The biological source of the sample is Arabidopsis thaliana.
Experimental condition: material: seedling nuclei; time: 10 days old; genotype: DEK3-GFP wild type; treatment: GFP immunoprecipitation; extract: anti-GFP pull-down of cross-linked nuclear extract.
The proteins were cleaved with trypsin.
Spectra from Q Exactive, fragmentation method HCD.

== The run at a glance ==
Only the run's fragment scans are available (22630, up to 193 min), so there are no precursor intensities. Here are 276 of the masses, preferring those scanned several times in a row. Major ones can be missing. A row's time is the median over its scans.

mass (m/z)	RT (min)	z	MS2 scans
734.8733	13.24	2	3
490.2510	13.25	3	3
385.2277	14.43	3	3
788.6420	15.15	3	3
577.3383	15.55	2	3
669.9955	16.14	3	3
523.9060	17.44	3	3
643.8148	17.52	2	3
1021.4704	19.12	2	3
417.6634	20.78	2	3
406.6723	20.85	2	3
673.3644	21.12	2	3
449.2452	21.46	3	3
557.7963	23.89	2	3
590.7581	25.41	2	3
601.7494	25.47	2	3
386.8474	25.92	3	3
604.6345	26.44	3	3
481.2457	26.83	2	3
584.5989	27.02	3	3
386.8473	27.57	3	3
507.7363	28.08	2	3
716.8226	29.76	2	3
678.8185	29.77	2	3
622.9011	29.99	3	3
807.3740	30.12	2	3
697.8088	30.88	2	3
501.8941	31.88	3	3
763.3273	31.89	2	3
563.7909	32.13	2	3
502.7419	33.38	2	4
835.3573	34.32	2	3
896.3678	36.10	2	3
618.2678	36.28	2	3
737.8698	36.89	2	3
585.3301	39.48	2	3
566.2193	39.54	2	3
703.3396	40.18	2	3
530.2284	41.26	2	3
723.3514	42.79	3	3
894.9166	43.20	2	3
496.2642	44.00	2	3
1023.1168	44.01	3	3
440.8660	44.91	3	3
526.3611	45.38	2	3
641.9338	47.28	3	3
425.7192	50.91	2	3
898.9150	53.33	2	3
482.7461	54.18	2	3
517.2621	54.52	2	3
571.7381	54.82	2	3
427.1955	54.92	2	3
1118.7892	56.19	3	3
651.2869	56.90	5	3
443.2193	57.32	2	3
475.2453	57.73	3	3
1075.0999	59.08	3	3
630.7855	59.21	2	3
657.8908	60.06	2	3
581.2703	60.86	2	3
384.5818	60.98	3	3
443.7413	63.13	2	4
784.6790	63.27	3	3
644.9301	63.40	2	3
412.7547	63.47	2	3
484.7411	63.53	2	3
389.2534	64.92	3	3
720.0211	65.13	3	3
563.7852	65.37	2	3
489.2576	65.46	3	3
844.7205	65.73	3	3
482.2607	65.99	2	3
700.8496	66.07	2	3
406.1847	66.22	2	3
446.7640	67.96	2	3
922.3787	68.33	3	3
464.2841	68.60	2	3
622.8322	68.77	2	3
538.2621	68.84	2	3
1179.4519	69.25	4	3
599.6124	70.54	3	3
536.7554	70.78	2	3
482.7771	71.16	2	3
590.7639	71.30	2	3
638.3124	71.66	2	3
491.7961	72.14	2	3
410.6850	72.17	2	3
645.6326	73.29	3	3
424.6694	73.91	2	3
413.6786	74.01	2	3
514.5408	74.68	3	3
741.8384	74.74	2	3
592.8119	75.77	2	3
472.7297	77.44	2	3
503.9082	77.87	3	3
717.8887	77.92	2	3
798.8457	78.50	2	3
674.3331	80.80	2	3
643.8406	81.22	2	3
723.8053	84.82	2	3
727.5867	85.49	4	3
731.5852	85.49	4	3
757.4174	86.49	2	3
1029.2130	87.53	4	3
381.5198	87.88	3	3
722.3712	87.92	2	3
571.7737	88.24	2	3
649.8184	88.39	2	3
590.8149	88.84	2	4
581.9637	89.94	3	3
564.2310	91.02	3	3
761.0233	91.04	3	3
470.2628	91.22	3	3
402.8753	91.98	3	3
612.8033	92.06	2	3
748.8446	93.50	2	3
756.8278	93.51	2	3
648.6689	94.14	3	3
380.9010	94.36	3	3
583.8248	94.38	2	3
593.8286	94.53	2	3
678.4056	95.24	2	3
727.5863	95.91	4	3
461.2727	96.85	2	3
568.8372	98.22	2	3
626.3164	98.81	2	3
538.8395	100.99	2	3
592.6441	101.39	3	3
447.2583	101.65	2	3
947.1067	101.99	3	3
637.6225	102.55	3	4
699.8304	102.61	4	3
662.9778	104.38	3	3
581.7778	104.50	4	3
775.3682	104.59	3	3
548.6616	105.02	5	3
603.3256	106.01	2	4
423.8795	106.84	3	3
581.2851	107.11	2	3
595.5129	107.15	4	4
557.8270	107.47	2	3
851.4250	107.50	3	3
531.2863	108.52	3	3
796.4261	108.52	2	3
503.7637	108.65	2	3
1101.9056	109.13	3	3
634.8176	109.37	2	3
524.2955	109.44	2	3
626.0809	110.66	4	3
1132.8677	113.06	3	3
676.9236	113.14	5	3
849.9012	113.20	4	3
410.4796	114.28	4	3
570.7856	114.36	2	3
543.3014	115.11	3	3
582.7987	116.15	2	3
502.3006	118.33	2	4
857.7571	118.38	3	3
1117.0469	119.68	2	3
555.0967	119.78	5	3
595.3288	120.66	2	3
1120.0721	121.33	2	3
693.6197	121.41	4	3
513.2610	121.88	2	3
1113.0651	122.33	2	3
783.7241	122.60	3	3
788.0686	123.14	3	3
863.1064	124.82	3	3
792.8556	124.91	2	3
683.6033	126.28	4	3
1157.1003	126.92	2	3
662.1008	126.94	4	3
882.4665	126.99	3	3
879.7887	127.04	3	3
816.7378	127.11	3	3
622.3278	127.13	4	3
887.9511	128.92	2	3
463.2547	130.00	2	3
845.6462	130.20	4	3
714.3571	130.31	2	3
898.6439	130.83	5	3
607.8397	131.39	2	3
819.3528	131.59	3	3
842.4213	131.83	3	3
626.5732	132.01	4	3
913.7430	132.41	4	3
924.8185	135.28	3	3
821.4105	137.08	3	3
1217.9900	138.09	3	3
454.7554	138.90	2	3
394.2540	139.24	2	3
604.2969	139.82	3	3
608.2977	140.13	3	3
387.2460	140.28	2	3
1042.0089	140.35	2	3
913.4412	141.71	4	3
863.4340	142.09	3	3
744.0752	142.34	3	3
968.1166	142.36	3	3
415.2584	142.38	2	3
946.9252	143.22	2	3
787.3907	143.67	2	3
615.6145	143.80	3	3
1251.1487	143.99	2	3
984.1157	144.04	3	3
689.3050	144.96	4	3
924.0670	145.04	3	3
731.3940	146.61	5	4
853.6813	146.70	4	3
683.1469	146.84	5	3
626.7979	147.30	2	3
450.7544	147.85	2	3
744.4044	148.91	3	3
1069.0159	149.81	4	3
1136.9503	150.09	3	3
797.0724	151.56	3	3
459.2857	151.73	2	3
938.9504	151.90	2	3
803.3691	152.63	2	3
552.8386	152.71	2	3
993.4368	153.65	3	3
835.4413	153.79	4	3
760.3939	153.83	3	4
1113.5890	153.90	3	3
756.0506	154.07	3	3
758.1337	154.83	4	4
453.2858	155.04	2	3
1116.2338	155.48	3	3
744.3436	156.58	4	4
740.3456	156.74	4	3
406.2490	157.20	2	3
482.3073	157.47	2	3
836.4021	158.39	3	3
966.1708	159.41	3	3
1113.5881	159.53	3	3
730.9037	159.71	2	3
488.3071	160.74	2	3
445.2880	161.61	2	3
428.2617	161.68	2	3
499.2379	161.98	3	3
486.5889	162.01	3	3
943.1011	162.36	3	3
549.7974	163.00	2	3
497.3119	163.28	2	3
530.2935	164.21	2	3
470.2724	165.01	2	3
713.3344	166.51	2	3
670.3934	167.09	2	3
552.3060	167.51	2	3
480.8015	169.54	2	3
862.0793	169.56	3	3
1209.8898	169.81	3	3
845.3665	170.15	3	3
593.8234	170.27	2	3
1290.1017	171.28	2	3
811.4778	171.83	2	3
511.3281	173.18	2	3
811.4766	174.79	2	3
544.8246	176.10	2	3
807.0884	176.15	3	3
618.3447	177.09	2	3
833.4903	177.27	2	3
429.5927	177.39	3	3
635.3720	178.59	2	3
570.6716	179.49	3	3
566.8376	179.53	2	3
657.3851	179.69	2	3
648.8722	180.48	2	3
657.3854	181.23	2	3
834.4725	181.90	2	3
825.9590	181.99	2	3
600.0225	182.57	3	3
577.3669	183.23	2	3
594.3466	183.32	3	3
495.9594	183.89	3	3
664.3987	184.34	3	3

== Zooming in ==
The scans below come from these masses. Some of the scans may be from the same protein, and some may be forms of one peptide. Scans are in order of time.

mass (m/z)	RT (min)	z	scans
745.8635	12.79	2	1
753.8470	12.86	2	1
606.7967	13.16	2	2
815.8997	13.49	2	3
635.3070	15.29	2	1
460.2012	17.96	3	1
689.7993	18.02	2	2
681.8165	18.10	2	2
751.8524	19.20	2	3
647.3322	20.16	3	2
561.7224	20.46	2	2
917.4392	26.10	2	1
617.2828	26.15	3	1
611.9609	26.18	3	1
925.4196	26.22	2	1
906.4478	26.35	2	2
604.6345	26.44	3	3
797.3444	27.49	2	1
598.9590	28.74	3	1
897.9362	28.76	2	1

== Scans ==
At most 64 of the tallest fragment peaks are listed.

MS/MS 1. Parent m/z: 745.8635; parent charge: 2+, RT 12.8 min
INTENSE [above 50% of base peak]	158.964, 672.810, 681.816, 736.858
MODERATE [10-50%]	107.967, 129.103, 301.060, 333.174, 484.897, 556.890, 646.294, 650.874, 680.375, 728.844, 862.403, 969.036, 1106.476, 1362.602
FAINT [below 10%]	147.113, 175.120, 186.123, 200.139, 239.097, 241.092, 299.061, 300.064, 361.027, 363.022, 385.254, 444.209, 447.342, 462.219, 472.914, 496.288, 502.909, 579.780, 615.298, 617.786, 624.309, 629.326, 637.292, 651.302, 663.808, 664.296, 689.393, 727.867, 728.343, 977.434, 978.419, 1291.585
Ranking:
- KAGKEDIQHEADK, carrying a sodium ion in place of a proton (+21.982 Da) at an undetermined site (strong)
Peak assignments: y(1) (147.113), y(3) (333.174), y(7) (862.403), y(8) (977.434), y(9) (1106.476), y(10) 2+ (617.786), y(11) (1291.585), y(11) 2+ (646.294), y(12) 2+ (681.816), b(2) (200.139), b(4) (385.254), b(6) (629.326), b(10) 2+ (579.780), b(11) 2+ (615.298), b(12) 2+ (672.810), y(1)-H2O (129.103), y(11)-H2O 2+ (637.292), b(5)-H2O (496.288), b(12)-H2O 2+ (663.808), b(12)-NH3 2+ (664.296), prec-H2O 2+ (736.858), int. GK (186.123)

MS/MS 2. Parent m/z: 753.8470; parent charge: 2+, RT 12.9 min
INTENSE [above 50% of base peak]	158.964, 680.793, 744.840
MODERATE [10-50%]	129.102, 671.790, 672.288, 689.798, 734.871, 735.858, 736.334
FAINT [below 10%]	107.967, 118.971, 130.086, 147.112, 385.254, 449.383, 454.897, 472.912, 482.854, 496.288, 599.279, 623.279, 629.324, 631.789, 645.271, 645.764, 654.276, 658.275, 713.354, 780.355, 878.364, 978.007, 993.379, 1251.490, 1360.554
Ranking: not identified

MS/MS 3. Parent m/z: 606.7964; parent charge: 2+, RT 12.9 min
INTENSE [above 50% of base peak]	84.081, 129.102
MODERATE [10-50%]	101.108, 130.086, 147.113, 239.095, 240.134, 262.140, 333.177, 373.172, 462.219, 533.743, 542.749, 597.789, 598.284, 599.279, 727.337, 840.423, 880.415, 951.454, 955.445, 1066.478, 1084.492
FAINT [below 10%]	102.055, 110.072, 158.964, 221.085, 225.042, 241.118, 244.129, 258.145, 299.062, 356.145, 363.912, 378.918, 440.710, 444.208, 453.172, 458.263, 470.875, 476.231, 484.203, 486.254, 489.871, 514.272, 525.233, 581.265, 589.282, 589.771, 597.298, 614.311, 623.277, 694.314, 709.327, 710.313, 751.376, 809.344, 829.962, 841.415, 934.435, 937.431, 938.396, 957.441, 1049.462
Compared with scan 1, the neutral mass is about 278.13 Da lighter. Shared peaks include that scan's y(1) and y(3). Moved by the same mass, divided by the ion's charge: scan 1's b(10) 2+ to 440.710 (b(7) 2+ here), b(11) 2+ to 476.231 (b(8) 2+ here), b(12) 2+ to 533.743 (b(9) 2+ here), y(12) 2+ to 542.749 (y(9) 2+ here).
Ranking:
- KEDIQHEADK (very strong)
Peak assignments: y(1) (147.113), y(2) (262.140), y(3) (333.177), y(4) (462.219), y(5) (599.279), y(6) (727.337), y(7) (840.423), y(8) (955.445), y(9) (1084.492), y(9) 2+ (542.749), b(2) (258.145), b(3) (373.172), b(4) (486.254), b(5) (614.311), b(6) (751.376), b(7) (880.415), b(7) 2+ (440.710), b(8) (951.454), b(8) 2+ (476.231), b(9) (1066.478), b(9) 2+ (533.743), y(1)-H2O (129.102), y(1)-NH3 (130.086), y(2)-H2O (244.129), y(4)-H2O (444.208), y(5)-H2O (581.265), y(6)-H2O (709.327), y(6)-NH3 (710.313), y(8)-H2O (937.431), b(2)-H2O (240.134), b(2)-NH3 (241.118), b(3)-NH3 (356.145), b(8)-NH3 (934.435), b(9)-NH3 (1049.462), b(9)-NH3 2+ (525.233), a(1) (101.108), a(4) (458.263), prec-H2O 2+ (597.789), prec-NH3 2+ (598.284), int. HEAD (453.172), K-NH3 immonium (84.081), E immonium (102.055), H immonium (110.072)

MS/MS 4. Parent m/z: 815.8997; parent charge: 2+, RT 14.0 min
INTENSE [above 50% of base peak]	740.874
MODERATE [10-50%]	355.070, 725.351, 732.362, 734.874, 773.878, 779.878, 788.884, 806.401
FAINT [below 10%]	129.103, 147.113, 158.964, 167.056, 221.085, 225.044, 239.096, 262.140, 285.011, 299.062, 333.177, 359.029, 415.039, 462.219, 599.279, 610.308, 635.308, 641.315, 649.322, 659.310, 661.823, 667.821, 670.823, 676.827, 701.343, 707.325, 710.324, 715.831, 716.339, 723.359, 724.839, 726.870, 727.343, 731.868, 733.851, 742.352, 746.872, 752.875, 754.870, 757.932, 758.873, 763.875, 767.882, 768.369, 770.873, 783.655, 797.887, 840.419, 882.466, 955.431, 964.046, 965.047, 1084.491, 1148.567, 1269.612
Ranking: unassigned

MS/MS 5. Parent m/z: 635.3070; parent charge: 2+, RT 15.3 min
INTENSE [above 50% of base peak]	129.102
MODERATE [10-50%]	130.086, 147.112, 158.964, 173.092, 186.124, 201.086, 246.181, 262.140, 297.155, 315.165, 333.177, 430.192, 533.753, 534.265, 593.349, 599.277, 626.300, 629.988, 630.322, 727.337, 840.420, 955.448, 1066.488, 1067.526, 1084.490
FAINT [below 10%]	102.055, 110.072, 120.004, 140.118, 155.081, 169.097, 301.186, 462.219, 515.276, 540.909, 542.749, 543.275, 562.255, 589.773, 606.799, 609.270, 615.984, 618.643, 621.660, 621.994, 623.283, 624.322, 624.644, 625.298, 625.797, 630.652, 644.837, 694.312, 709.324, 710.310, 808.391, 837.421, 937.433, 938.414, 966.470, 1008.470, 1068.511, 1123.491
Relative to scan 3, the neutral mass is about 57.02 Da heavier. The peaks in common include scan 3's y(3), y(4), y(5), y(6), y(7), y(8), y(9) and y(9) 2+. Shifted by that mass: scan 3's b(2) to 315.165 (b(3) here), b(3) to 430.192 (b(4) here), b(4) to 543.275 (b(5) here), b(6) to 808.391 (b(7) here), b(7) to 937.433 (b(8) here).
Ranking:
- GKEDIQHEADK (very strong)
Peak assignments: y(1) (147.112), y(2) (262.140), y(3) (333.177), y(4) (462.219), y(5) (599.277), y(6) (727.337), y(7) (840.420), y(8) (955.448), y(9) (1084.490), y(9) 2+ (542.749), y(10) 2+ (606.799), b(2) (186.124), b(3) (315.165), b(4) (430.192), b(5) (543.275), b(7) (808.391), b(8) (937.433), b(9) (1008.470), b(10) (1123.491), b(10) 2+ (562.255), y(1)-H2O (129.102), y(1)-NH3 (130.086), y(6)-H2O (709.324), y(6)-NH3 (710.310), y(8)-NH3 (938.414), y(9)-H2O (1066.488), b(2)-NH3 (169.097), b(3)-H2O (297.155), prec-H2O 2+ (626.300), int. EA-CO (173.092), int. EA (201.086), E immonium (102.055), H immonium (110.072)

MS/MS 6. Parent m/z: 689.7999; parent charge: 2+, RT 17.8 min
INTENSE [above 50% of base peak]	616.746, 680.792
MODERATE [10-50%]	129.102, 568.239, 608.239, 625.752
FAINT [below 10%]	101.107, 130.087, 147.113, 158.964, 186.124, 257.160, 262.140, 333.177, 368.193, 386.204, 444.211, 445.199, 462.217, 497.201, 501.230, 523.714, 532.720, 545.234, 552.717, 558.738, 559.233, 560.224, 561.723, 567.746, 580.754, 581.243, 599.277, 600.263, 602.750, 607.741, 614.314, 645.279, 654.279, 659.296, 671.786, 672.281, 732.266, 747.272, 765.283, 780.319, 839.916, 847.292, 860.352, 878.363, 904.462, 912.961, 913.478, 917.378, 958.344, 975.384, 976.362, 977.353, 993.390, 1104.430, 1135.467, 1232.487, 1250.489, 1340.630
Ranking: none found

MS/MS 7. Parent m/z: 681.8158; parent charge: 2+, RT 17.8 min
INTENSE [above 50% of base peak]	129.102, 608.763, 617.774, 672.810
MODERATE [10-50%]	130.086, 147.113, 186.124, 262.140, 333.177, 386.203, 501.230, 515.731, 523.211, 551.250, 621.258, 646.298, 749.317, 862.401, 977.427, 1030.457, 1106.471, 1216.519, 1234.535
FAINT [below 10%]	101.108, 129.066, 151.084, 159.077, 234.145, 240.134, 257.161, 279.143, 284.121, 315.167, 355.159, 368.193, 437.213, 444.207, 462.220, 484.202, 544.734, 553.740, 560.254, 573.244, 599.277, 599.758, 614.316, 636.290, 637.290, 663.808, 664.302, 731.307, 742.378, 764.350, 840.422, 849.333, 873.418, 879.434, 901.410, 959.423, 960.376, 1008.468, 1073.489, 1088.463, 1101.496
Relative to scan 1, this peptide measures about 128.10 Da lighter. Shared peaks include scan 1's y(1), y(3), y(7), y(8), y(9) and y(11) 2+. Shifted by that mass, divided by the ion's charge: that scan's b(4) to 257.161 (b(3) here), b(6) to 501.230 (b(5) here), b(10) 2+ to 515.731 (b(9) 2+ here), b(11) 2+ to 551.250 (b(10) 2+ here), b(12) 2+ to 608.763 (b(11) 2+ here).
Ranking:
- AGKEDIQHEADK, carrying a sodium ion in place of a proton (+21.982 Da) at an undetermined site (strong)
Peak assignments: y(1) (147.113), y(2) (262.140), y(3) (333.177), y(4) (484.202), y(5) (621.258), y(6) (749.317), y(7) (862.401), y(8) (977.427), y(9) (1106.471), y(9) 2+ (553.740), y(11) 2+ (646.298), b(2) (129.066), b(3) (257.161), b(4) (386.203), b(5) (501.230), b(6) (614.316), b(7) (742.378), b(8) (879.434), b(9) (1030.457), b(9) 2+ (515.731), b(10) (1101.496), b(10) 2+ (551.250), b(11) (1216.519), b(11) 2+ (608.763), y(1)-H2O (129.102), y(1)-NH3 (130.086), y(3)-H2O (315.167), y(6)-H2O (731.307), y(8)-H2O (959.423), y(9)-H2O (1088.463), y(9)-H2O 2+ (544.734), y(11)-H2O 2+ (637.290), b(3)-NH3 (240.134), b(4)-H2O (368.193), b(11)-H2O 2+ (599.758), prec-H2O 2+ (672.810), int. GK (186.124), K immonium (101.108)

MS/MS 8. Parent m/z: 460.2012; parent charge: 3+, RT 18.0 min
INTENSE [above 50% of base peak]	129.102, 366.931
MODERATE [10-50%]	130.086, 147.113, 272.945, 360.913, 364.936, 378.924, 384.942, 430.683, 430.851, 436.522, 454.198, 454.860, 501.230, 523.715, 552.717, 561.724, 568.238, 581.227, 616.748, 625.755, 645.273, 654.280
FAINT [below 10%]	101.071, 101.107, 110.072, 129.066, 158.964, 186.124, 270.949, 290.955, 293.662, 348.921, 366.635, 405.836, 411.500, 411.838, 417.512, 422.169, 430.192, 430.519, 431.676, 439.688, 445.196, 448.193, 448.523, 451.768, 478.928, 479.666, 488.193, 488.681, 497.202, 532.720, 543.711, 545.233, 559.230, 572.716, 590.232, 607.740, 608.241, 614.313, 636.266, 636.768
Compared with scan 7, the neutral mass is about 15.96 Da heavier. Recurring here: that scan's b(2), b(5), b(6) and y(1). Moved by the same mass, divided by the ion's charge: that scan's b(9) 2+ to 523.715, b(10) 2+ to 559.230, b(11) 2+ to 616.748, y(9) 2+ to 561.724, y(11) 2+ to 654.280.
Ranking:
- AGKEDIQHEADK with a calcium ion in place of two protons (+37.947 Da); the site is not settled (strong)
Peak assignments: y(1) (147.113), y(7) 2+ (439.688), y(8) 2+ (497.202), y(9) 2+ (561.724), y(11) 2+ (654.280), y(11) 3+ (436.522), b(2) (129.066), b(5) (501.230), b(6) (614.313), b(9) 2+ (523.715), b(10) 2+ (559.230), b(11) 2+ (616.748), y(1)-H2O (129.102), y(1)-NH3 (130.086), y(7)-H2O 2+ (430.683), y(8)-H2O 2+ (488.193), y(9)-H2O 2+ (552.717), y(11)-H2O 2+ (645.273), b(11)-H2O 2+ (607.740), a(2) (101.071), prec-H2O 3+ (454.198), int. GKED (430.192), K immonium (101.107), H immonium (110.072), b(11)-H2O 2+ isotope (608.241)

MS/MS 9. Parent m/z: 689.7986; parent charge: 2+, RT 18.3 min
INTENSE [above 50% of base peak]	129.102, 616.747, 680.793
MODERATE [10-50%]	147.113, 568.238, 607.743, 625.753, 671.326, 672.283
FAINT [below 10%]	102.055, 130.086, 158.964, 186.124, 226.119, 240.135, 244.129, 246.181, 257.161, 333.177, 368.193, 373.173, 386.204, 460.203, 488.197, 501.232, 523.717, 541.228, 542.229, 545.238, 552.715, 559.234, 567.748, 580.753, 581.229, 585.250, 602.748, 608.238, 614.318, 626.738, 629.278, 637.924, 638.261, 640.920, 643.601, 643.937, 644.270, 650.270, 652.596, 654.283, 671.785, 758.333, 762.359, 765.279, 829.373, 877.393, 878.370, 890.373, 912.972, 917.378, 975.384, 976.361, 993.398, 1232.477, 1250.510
Same neutral mass as scan 8, at another charge and at about the same time. Shared peaks include that scan's b(5), b(6), b(9) 2+, b(10) 2+, b(11) 2+, y(1) and y(11) 2+.
Ranking:
- AGKEDIQHEADK with a calcium ion in place of two protons (+37.947 Da) (unlocalised) (strong)
Peak assignments: y(1) (147.113), y(3) (333.177), y(6) (765.279), y(7) (878.370), y(8) (993.398), y(11) 2+ (654.283), b(3) (257.161), b(4) (386.204), b(5) (501.232), b(6) (614.318), b(9) 2+ (523.717), b(10) 2+ (559.234), b(11) (1232.477), b(11) 2+ (616.747), y(1)-H2O (129.102), y(1)-NH3 (130.086), y(2)-H2O (244.129), y(8)-H2O (975.384), y(8)-NH3 (976.361), y(8)-H2O 2+ (488.197), y(9)-H2O 2+ (552.715), b(3)-NH3 (240.135), b(4)-H2O (368.193), b(11)-H2O 2+ (607.743), b(11)-NH3 2+ (608.238), prec-H2O 2+ (680.793), int. GK (186.124), int. KED (373.173), E immonium (102.055)

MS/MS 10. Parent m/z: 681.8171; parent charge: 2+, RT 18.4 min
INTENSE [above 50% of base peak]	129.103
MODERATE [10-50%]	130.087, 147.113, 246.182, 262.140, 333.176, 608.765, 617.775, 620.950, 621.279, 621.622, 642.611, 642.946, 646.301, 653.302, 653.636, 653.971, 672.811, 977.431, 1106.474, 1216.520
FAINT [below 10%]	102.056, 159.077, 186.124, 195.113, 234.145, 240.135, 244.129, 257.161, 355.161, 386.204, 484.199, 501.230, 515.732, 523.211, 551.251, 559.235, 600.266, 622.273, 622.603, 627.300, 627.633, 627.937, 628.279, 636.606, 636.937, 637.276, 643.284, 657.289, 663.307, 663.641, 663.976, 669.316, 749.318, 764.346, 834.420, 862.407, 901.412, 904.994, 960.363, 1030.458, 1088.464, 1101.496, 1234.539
Ranking: none found

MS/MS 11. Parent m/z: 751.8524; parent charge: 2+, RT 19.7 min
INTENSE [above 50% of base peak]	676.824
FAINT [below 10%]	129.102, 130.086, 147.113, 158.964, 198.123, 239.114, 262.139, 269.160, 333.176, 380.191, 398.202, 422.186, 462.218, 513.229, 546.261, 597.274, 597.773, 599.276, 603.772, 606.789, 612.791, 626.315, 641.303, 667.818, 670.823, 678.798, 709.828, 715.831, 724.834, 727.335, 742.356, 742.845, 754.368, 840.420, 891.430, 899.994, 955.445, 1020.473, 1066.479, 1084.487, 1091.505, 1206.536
Against scan 9, the neutral mass is about 124.11 Da heavier. The peaks in common include scan 9's y(1) and y(3). Shifted by that mass, divided by the ion's charge: scan 9's b(11) 2+ to 678.798.
Ranking:
- AGK(hex)EDIQHEADK (moderate)
Peak assignments: y(1) (147.113), y(2) (262.139), y(3) (333.176), y(4) (462.218), y(5) (599.276), y(6) (727.335), y(7) (840.420), y(8) (955.445), y(9) (1084.487), b(11) 2+ (678.798), y(1)-H2O (129.102), y(1)-NH3 (130.086), y(9)-H2O (1066.479), prec-H2O 2+ (742.845)

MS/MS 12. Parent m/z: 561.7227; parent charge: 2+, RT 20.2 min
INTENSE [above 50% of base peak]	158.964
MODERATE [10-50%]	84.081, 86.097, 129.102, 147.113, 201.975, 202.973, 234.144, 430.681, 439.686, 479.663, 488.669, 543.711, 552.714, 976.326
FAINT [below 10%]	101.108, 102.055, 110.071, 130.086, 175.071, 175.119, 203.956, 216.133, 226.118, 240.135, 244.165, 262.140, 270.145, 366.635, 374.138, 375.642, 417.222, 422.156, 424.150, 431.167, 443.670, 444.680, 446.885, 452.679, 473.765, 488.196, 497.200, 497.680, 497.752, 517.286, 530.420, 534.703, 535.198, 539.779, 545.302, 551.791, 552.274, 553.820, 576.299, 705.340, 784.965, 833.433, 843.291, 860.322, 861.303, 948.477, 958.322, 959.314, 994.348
Relative to scan 8, this peptide measures about 256.15 Da lighter. The peaks in common include that scan's y(1), y(7) 2+ and y(8) 2+. Moved by the same mass, divided by the ion's charge: scan 8's b(11) 2+ to 488.669 (b(8) 2+ here).
Ranking:
- EDIQHEADK + a calcium ion in place of two protons (+37.947 Da) (site open) (strong)
Peak assignments: y(1) (147.113), y(2) (262.140), y(7) 2+ (439.686), y(8) 2+ (497.200), b(7) (861.303), b(8) (976.326), b(8) 2+ (488.669), y(1)-H2O (129.102), y(1)-NH3 (130.086), y(6)-H2O 2+ (374.138), y(7)-H2O 2+ (430.681), y(8)-H2O 2+ (488.196), b(7)-H2O (843.291), b(8)-H2O (958.322), b(8)-H2O 2+ (479.663), a(1) (102.055), prec-H2O 2+ (552.714), K-NH3 immonium (84.081), L/I immonium (86.097), K immonium (101.108), H immonium (110.071)

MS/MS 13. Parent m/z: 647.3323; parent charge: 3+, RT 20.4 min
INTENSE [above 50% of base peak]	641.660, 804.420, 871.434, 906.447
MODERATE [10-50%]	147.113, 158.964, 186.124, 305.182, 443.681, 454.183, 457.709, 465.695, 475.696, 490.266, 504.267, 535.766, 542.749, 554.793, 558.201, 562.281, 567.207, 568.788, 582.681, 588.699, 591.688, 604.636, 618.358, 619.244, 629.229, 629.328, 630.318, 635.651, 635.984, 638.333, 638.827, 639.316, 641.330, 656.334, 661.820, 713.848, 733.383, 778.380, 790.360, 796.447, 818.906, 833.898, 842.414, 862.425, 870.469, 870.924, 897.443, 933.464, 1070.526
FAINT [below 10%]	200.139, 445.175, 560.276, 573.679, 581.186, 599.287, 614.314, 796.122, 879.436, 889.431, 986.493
Compared with scan 3, the neutral mass is about 727.40 Da heavier. Shared peaks include that scan's y(1). Shifted by that mass, divided by the ion's charge: that scan's b(9) 2+ to 897.443 (b(17) 2+ here), y(9) 2+ to 906.447 (y(17) 2+ here).
Ranking:
- KAGKEDIQHEADKANGTK (very strong)
Peak assignments: y(1) (147.113), y(3) (305.182), y(5) (490.266), y(6) (618.358), y(7) (733.383), y(8) (804.420), y(9) (933.464), y(10) (1070.526), y(10) 2+ (535.766), y(12) 2+ (656.334), y(13) 2+ (713.848), y(15) 2+ (842.414), y(16) 2+ (870.924), y(17) 2+ (906.447), y(17) 3+ (604.636), b(2) (200.139), b(6) (629.328), b(8) (870.469), b(9) 2+ (504.267), b(10) 2+ (568.788), b(12) 2+ (661.820), b(17) 2+ (897.443), y(15)-NH3 2+ (833.898), y(16)-NH3 2+ (862.425), b(10)-NH3 2+ (560.276), prec-H2O 3+ (641.330), prec-NH3 3+ (641.660), int. GK (186.124)

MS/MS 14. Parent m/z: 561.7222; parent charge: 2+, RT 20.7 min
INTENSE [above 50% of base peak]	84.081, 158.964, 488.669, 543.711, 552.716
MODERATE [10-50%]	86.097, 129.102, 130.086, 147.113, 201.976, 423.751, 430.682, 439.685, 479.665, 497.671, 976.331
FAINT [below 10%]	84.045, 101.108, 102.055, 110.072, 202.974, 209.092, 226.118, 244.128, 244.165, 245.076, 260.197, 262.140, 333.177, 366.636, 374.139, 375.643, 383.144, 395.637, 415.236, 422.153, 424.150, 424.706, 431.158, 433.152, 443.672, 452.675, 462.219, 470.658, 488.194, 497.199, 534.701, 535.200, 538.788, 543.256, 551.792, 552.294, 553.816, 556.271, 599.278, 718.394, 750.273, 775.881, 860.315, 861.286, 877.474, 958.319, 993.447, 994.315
Ranking: none found

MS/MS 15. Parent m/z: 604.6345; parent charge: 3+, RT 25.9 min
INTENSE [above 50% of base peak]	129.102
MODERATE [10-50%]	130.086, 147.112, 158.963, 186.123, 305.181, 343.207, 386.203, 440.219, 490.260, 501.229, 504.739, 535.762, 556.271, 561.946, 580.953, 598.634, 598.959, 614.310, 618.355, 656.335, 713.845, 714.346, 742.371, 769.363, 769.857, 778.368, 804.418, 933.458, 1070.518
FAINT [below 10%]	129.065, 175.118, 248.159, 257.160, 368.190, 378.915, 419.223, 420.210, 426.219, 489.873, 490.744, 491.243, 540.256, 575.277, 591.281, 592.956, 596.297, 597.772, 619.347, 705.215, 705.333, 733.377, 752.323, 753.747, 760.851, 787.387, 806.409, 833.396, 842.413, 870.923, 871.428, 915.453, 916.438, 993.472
Against scan 13, the neutral mass is about 128.09 Da lighter. Shared peaks include that scan's y(8), y(9), y(10), y(10) 2+, y(12) 2+, y(13) 2+, y(15) 2+ and y(16) 2+. Moved by the same mass, divided by the ion's charge: that scan's b(6) to 501.229 (b(5) here), b(8) to 742.371 (b(7) here), b(9) 2+ to 440.219 (b(8) 2+ here), b(10) 2+ to 504.739 (b(9) 2+ here), b(12) 2+ to 597.772 (b(11) 2+ here).
Ranking:
- AGKEDIQHEADKANGTK (very strong)
Peak assignments: y(1) (147.112), y(2) (248.159), y(3) (305.181), y(4) (419.223), y(5) (490.260), y(6) (618.355), y(7) (733.377), y(8) (804.418), y(9) (933.458), y(10) (1070.518), y(10) 2+ (535.762), y(12) 2+ (656.335), y(13) 2+ (713.845), y(14) 2+ (778.368), y(15) 2+ (842.413), y(15) 3+ (561.946), y(16) 2+ (870.923), y(16) 3+ (580.953), b(2) (129.065), b(3) (257.160), b(4) (386.203), b(5) (501.229), b(6) (614.310), b(7) (742.371), b(8) 2+ (440.219), b(9) 2+ (504.739), b(10) 2+ (540.256), b(11) 2+ (597.772), b(16) 2+ (833.396), y(1)-H2O (129.102), y(1)-NH3 (130.086), y(8)-NH3 (787.387), y(9)-H2O (915.453), y(9)-NH3 (916.438), y(11)-NH3 2+ (591.281), y(13)-NH3 2+ (705.333), y(14)-H2O 2+ (769.363), y(14)-NH3 2+ (769.857), b(4)-H2O (368.190), b(6)-H2O (596.297), prec-H2O 3+ (598.634), prec-NH3 3+ (598.959), int. GK (186.123), y(13) 2+ isotope (714.346), y(16) 2+ isotope (871.428)

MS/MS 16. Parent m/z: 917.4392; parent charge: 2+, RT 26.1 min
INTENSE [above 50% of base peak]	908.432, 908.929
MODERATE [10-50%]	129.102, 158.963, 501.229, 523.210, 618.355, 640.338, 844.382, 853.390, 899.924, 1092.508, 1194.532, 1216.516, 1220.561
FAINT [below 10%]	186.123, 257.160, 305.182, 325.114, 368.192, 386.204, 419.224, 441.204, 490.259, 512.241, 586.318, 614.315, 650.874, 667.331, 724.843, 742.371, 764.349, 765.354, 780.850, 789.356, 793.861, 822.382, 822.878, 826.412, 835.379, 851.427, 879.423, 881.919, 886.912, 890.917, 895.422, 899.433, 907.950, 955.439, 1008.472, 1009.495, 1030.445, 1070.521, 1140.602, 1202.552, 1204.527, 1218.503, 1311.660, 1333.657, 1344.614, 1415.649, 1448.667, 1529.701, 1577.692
Relative to scan 15, the neutral mass is about 21.98 Da heavier. The peaks in common include that scan's b(4), b(5), b(6), b(7), y(3), y(4), y(5) and y(6). Shifted by that mass, divided by the ion's charge: that scan's b(16) 2+ to 844.382, y(8) to 826.412, y(9) to 955.439, y(10) to 1092.508, y(12) 2+ to 667.331.
Ranking:
- AGKEDIQHEADKANGTK and a sodium ion in place of a proton (+21.982 Da), position not fixed by the fragments (strong)
Peak assignments: y(3) (305.182), y(4) (419.224), y(5) (490.259), y(6) (618.355), y(8) (826.412), y(9) (955.439), y(10) (1092.508), y(11) (1220.561), y(12) (1333.657), y(12) 2+ (667.331), y(13) (1448.667), y(13) 2+ (724.843), y(14) (1577.692), y(14) 2+ (789.356), y(16) 2+ (881.919), b(3) (257.160), b(4) (386.204), b(5) (501.229), b(6) (614.315), b(7) (742.371), b(8) (879.423), b(9) (1008.472), b(11) (1216.516), b(12) (1344.614), b(13) (1415.649), b(14) (1529.701), b(14) 2+ (765.354), b(15) 2+ (793.861), b(16) 2+ (844.382), y(1)-H2O (129.102), y(11)-H2O (1202.552), y(14)-NH3 2+ (780.850), b(4)-H2O (368.192), b(16)-H2O 2+ (835.379), a(6) (586.318), prec-H2O 2+ (908.432), prec-NH3 2+ (908.929), int. GK (186.123)

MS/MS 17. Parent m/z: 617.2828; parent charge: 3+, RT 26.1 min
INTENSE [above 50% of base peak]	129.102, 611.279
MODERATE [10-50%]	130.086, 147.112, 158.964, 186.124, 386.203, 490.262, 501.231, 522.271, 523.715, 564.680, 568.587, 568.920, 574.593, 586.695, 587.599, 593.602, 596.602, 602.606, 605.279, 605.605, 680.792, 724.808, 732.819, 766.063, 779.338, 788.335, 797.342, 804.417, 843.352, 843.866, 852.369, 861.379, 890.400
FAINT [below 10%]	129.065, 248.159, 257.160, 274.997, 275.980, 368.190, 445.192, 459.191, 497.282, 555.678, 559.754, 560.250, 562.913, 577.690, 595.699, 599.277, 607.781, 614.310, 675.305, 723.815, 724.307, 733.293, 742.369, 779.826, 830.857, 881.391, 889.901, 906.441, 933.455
Ranking: no reliable match

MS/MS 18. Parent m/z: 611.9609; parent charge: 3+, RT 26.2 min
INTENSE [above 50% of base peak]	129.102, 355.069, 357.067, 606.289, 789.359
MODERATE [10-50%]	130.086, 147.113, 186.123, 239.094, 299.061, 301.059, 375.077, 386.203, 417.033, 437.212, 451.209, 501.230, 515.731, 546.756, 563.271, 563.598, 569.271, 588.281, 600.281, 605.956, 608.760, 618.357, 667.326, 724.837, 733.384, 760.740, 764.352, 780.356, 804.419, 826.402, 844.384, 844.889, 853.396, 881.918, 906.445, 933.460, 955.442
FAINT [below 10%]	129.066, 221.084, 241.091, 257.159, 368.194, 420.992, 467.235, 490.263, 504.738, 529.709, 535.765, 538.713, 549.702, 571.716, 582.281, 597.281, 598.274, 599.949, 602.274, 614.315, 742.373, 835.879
Ranking: none found

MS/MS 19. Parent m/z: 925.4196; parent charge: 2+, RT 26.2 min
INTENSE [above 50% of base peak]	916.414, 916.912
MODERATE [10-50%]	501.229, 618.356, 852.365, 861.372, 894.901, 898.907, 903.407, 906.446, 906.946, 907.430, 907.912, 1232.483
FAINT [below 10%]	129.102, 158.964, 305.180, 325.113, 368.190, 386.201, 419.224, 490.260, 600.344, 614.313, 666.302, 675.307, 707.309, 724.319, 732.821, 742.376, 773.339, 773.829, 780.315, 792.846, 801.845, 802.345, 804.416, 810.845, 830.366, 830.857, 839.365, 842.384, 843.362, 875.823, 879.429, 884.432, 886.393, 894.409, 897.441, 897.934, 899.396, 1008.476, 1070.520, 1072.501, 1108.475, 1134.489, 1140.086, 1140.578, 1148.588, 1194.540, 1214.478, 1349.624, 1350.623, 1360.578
Against scan 15, this peptide measures about 37.94 Da heavier. The peaks in common include that scan's b(4), b(5), b(6), b(7), y(3), y(4), y(5) and y(6). Moved by the same mass, divided by the ion's charge: that scan's b(16) 2+ to 852.365, y(10) to 1108.475, y(12) 2+ to 675.307, y(13) 2+ to 732.821.
Ranking:
- AGKEDIQHEADKANGTK plus a calcium ion in place of two protons (+37.947 Da), site not determined (strong)
Peak assignments: y(3) (305.180), y(4) (419.224), y(5) (490.260), y(6) (618.356), y(10) (1108.475), y(12) (1349.624), y(12) 2+ (675.307), y(13) 2+ (732.821), b(4) (386.201), b(5) (501.229), b(6) (614.313), b(7) (742.376), b(8) (879.429), b(9) (1008.476), b(11) (1232.483), b(12) (1360.578), b(14) 2+ (773.339), b(15) 2+ (801.845), b(16) 2+ (852.365), y(1)-H2O (129.102), y(6)-H2O (600.344), y(12)-H2O 2+ (666.302), b(4)-H2O (368.190), b(11)-H2O (1214.478), b(13)-H2O 2+ (707.309), b(15)-H2O 2+ (792.846), b(16)-H2O 2+ (843.362), prec-H2O 2+ (916.414), prec-NH3 2+ (916.912), b(15) 2+ isotope (802.345)

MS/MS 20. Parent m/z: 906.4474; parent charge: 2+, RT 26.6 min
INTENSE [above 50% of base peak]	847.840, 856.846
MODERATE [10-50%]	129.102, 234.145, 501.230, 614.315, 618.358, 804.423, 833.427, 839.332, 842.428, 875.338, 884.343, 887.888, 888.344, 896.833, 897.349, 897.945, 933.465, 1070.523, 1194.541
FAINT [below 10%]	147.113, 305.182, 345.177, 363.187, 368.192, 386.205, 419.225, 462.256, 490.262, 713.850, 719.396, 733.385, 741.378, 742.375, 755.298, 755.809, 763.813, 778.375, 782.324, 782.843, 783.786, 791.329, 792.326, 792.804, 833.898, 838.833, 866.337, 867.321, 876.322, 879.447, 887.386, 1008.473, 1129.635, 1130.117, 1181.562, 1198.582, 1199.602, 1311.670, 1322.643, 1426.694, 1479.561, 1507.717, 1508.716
Same neutral mass as scan 15, at another charge. Shared peaks include that scan's y(6), y(7), y(8), y(9), y(10), y(13) 2+, y(14) 2+ and y(15) 2+.
Ranking:
- AGKEDIQHEADKANGTK (very strong)
Peak assignments: y(1) (147.113), y(3) (305.182), y(4) (419.225), y(5) (490.262), y(6) (618.358), y(7) (733.385), y(8) (804.423), y(9) (933.465), y(10) (1070.523), y(11) (1198.582), y(12) (1311.670), y(13) (1426.694), y(13) 2+ (713.850), y(14) 2+ (778.375), y(15) 2+ (842.428), b(4) (386.205), b(5) (501.230), b(6) (614.315), b(7) (742.375), b(9) (1008.473), b(11) (1194.541), b(12) (1322.643), b(14) (1507.717), y(1)-H2O (129.102), y(11)-NH3 (1181.562), y(15)-NH3 2+ (833.898), b(4)-H2O (368.192), prec-NH3 2+ (897.945), b(14) isotope (1508.716)

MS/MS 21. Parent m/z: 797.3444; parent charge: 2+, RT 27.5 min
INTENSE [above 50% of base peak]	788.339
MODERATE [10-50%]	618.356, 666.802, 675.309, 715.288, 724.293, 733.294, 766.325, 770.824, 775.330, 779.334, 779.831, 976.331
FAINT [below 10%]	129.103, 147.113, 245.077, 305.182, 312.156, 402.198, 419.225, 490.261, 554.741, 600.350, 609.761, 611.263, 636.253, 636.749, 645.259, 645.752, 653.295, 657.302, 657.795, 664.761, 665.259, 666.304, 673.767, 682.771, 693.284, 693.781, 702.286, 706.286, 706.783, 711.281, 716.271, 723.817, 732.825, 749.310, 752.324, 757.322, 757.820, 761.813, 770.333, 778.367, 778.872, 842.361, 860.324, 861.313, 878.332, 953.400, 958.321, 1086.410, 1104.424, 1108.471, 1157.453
Ranking: unidentified

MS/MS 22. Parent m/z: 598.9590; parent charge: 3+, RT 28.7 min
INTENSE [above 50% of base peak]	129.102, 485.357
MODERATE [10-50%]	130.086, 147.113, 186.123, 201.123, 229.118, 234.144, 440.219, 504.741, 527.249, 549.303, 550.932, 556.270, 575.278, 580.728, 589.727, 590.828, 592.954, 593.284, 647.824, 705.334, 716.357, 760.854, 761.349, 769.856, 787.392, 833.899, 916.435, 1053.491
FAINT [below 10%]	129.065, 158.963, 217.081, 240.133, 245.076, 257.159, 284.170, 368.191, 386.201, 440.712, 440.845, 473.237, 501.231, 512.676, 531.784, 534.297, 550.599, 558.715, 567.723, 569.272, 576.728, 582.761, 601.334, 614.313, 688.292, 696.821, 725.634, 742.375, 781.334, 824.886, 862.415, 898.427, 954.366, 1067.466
Compared with scan 20, the neutral mass is about 17.03 Da lighter. The peaks in common include scan 20's b(4), b(5), b(6), b(7) and y(1). Moved by the same mass: that scan's y(5) to 473.237, y(6) to 601.334, y(7) to 716.357, y(8) to 787.392, y(9) to 916.435.
Ranking:
- AGKEDIQHEADKAN(-nh3)GTK (moderate)
Peak assignments: y(1) (147.113), y(5) (473.237), y(6) (601.334), y(7) (716.357), y(8) (787.392), y(9) (916.435), y(10) (1053.491), y(10) 2+ (527.249), y(12) 2+ (647.824), y(13) 2+ (705.334), y(14) 2+ (769.856), y(15) 2+ (833.899), y(15) 3+ (556.270), y(16) 2+ (862.415), y(16) 3+ (575.278), b(2) (129.065), b(3) (257.159), b(4) (386.201), b(5) (501.231), b(6) (614.313), b(7) (742.375), b(8) 2+ (440.219), b(9) 2+ (504.741), b(16) 2+ (824.886), y(1)-H2O (129.102), y(1)-NH3 (130.086), y(9)-H2O (898.427), y(11)-NH3 2+ (582.761), y(13)-NH3 2+ (696.821), y(14)-H2O 2+ (760.854), y(14)-NH3 2+ (761.349), b(3)-NH3 (240.133), b(4)-H2O (368.191), prec-H2O 3+ (592.954), prec-NH3 3+ (593.284), int. GK (186.123), int. DI-CO (201.123), int. ED-CO (217.081), int. DI (229.118), int. ED (245.076)

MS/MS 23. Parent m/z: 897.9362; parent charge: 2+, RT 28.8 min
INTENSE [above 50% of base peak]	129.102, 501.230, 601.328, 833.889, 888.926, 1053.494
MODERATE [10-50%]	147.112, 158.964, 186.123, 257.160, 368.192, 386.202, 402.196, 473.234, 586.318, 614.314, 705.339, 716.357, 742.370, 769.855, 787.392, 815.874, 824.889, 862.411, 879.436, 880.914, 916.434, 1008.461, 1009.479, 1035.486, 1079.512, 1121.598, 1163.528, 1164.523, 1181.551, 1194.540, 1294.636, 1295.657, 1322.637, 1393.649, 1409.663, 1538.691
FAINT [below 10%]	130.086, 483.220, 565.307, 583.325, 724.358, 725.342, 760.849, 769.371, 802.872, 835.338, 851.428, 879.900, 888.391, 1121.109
Against scan 20, the neutral mass is about 17.02 Da lighter. Recurring here: that scan's b(4), b(5), b(6), b(7), b(9), b(11), b(12) and y(1). Moved by the same mass: scan 20's y(4) to 402.196, y(5) to 473.234, y(6) to 601.328, y(7) to 716.357, y(8) to 787.392.
Ranking:
- AGKEDIQHEADKAN(-nh3)GTK (moderate)
Peak assignments: y(1) (147.112), y(4) (402.196), y(5) (473.234), y(6) (601.328), y(7) (716.357), y(8) (787.392), y(9) (916.434), y(10) (1053.494), y(11) (1181.551), y(12) (1294.636), y(13) (1409.663), y(13) 2+ (705.339), y(14) (1538.691), y(14) 2+ (769.855), y(16) 2+ (862.411), b(3) (257.160), b(4) (386.202), b(5) (501.230), b(6) (614.314), b(7) (742.370), b(8) (879.436), b(9) (1008.461), b(10) (1079.512), b(11) (1194.540), b(12) (1322.637), b(16) 2+ (824.889), y(1)-H2O (129.102), y(1)-NH3 (130.086), y(6)-H2O (583.325), y(10)-H2O (1035.486), y(11)-H2O (1163.528), y(11)-NH3 (1164.523), y(14)-H2O 2+ (760.849), b(4)-H2O (368.192), b(5)-H2O (483.220), b(7)-H2O (724.358), b(7)-NH3 (725.342), b(16)-H2O 2+ (815.874), a(6) (586.318), prec-H2O 2+ (888.926), int. GK (186.123)

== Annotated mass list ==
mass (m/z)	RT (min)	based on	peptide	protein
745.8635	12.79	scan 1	KAGKEDIQHEADK and a sodium ion in place of a proton (+21.982 Da), position not fixed by the fragments	DEK3
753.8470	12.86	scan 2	unknown	-
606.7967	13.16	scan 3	KEDIQHEADK	DEK3
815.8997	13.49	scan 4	unknown	-
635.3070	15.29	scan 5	GKEDIQHEADK	DEK3
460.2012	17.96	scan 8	AGKEDIQHEADK with a calcium ion in place of two protons (+37.947 Da); the site is not settled	DEK3
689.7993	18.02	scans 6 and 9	AGKEDIQHEADK with a calcium ion in place of two protons (+37.947 Da); the site is not settled	DEK3
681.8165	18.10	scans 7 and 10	AGKEDIQHEADK with a sodium ion in place of a proton (+21.982 Da) (unlocalised)	DEK3
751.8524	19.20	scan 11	AGK(hex)EDIQHEADK (uncertain)	DEK3, if the peptide is right
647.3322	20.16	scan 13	KAGKEDIQHEADKANGTK	DEK3
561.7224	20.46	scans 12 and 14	EDIQHEADK + a calcium ion in place of two protons (+37.947 Da) (site open)	DEK3
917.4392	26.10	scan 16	AGKEDIQHEADKANGTK with a sodium ion in place of a proton (+21.982 Da); the site is not settled	DEK3
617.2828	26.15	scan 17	unknown	-
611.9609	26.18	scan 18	unknown	-
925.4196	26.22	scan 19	AGKEDIQHEADKANGTK with a calcium ion in place of two protons (+37.947 Da) (unlocalised)	DEK3
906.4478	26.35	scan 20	AGKEDIQHEADKANGTK	DEK3
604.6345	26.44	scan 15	AGKEDIQHEADKANGTK	DEK3
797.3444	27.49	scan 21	unknown	-
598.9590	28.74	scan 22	AGKEDIQHEADKAN(-nh3)GTK (uncertain)	DEK3, if the peptide is right
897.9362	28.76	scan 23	AGKEDIQHEADKAN(-nh3)GTK (uncertain)	DEK3, if the peptide is right

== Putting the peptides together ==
- Scans 1, 3, 5, 7, 8, 9, 12, 13, 15, 16, 19 and 20: 7 peptides of DEK domain-containing chromatin-associated protein 3 (DEK3, Q9SUA1). These scans cover residues 157-174 of its 763 residues. Scans 11, 22 and 23 may belong here too.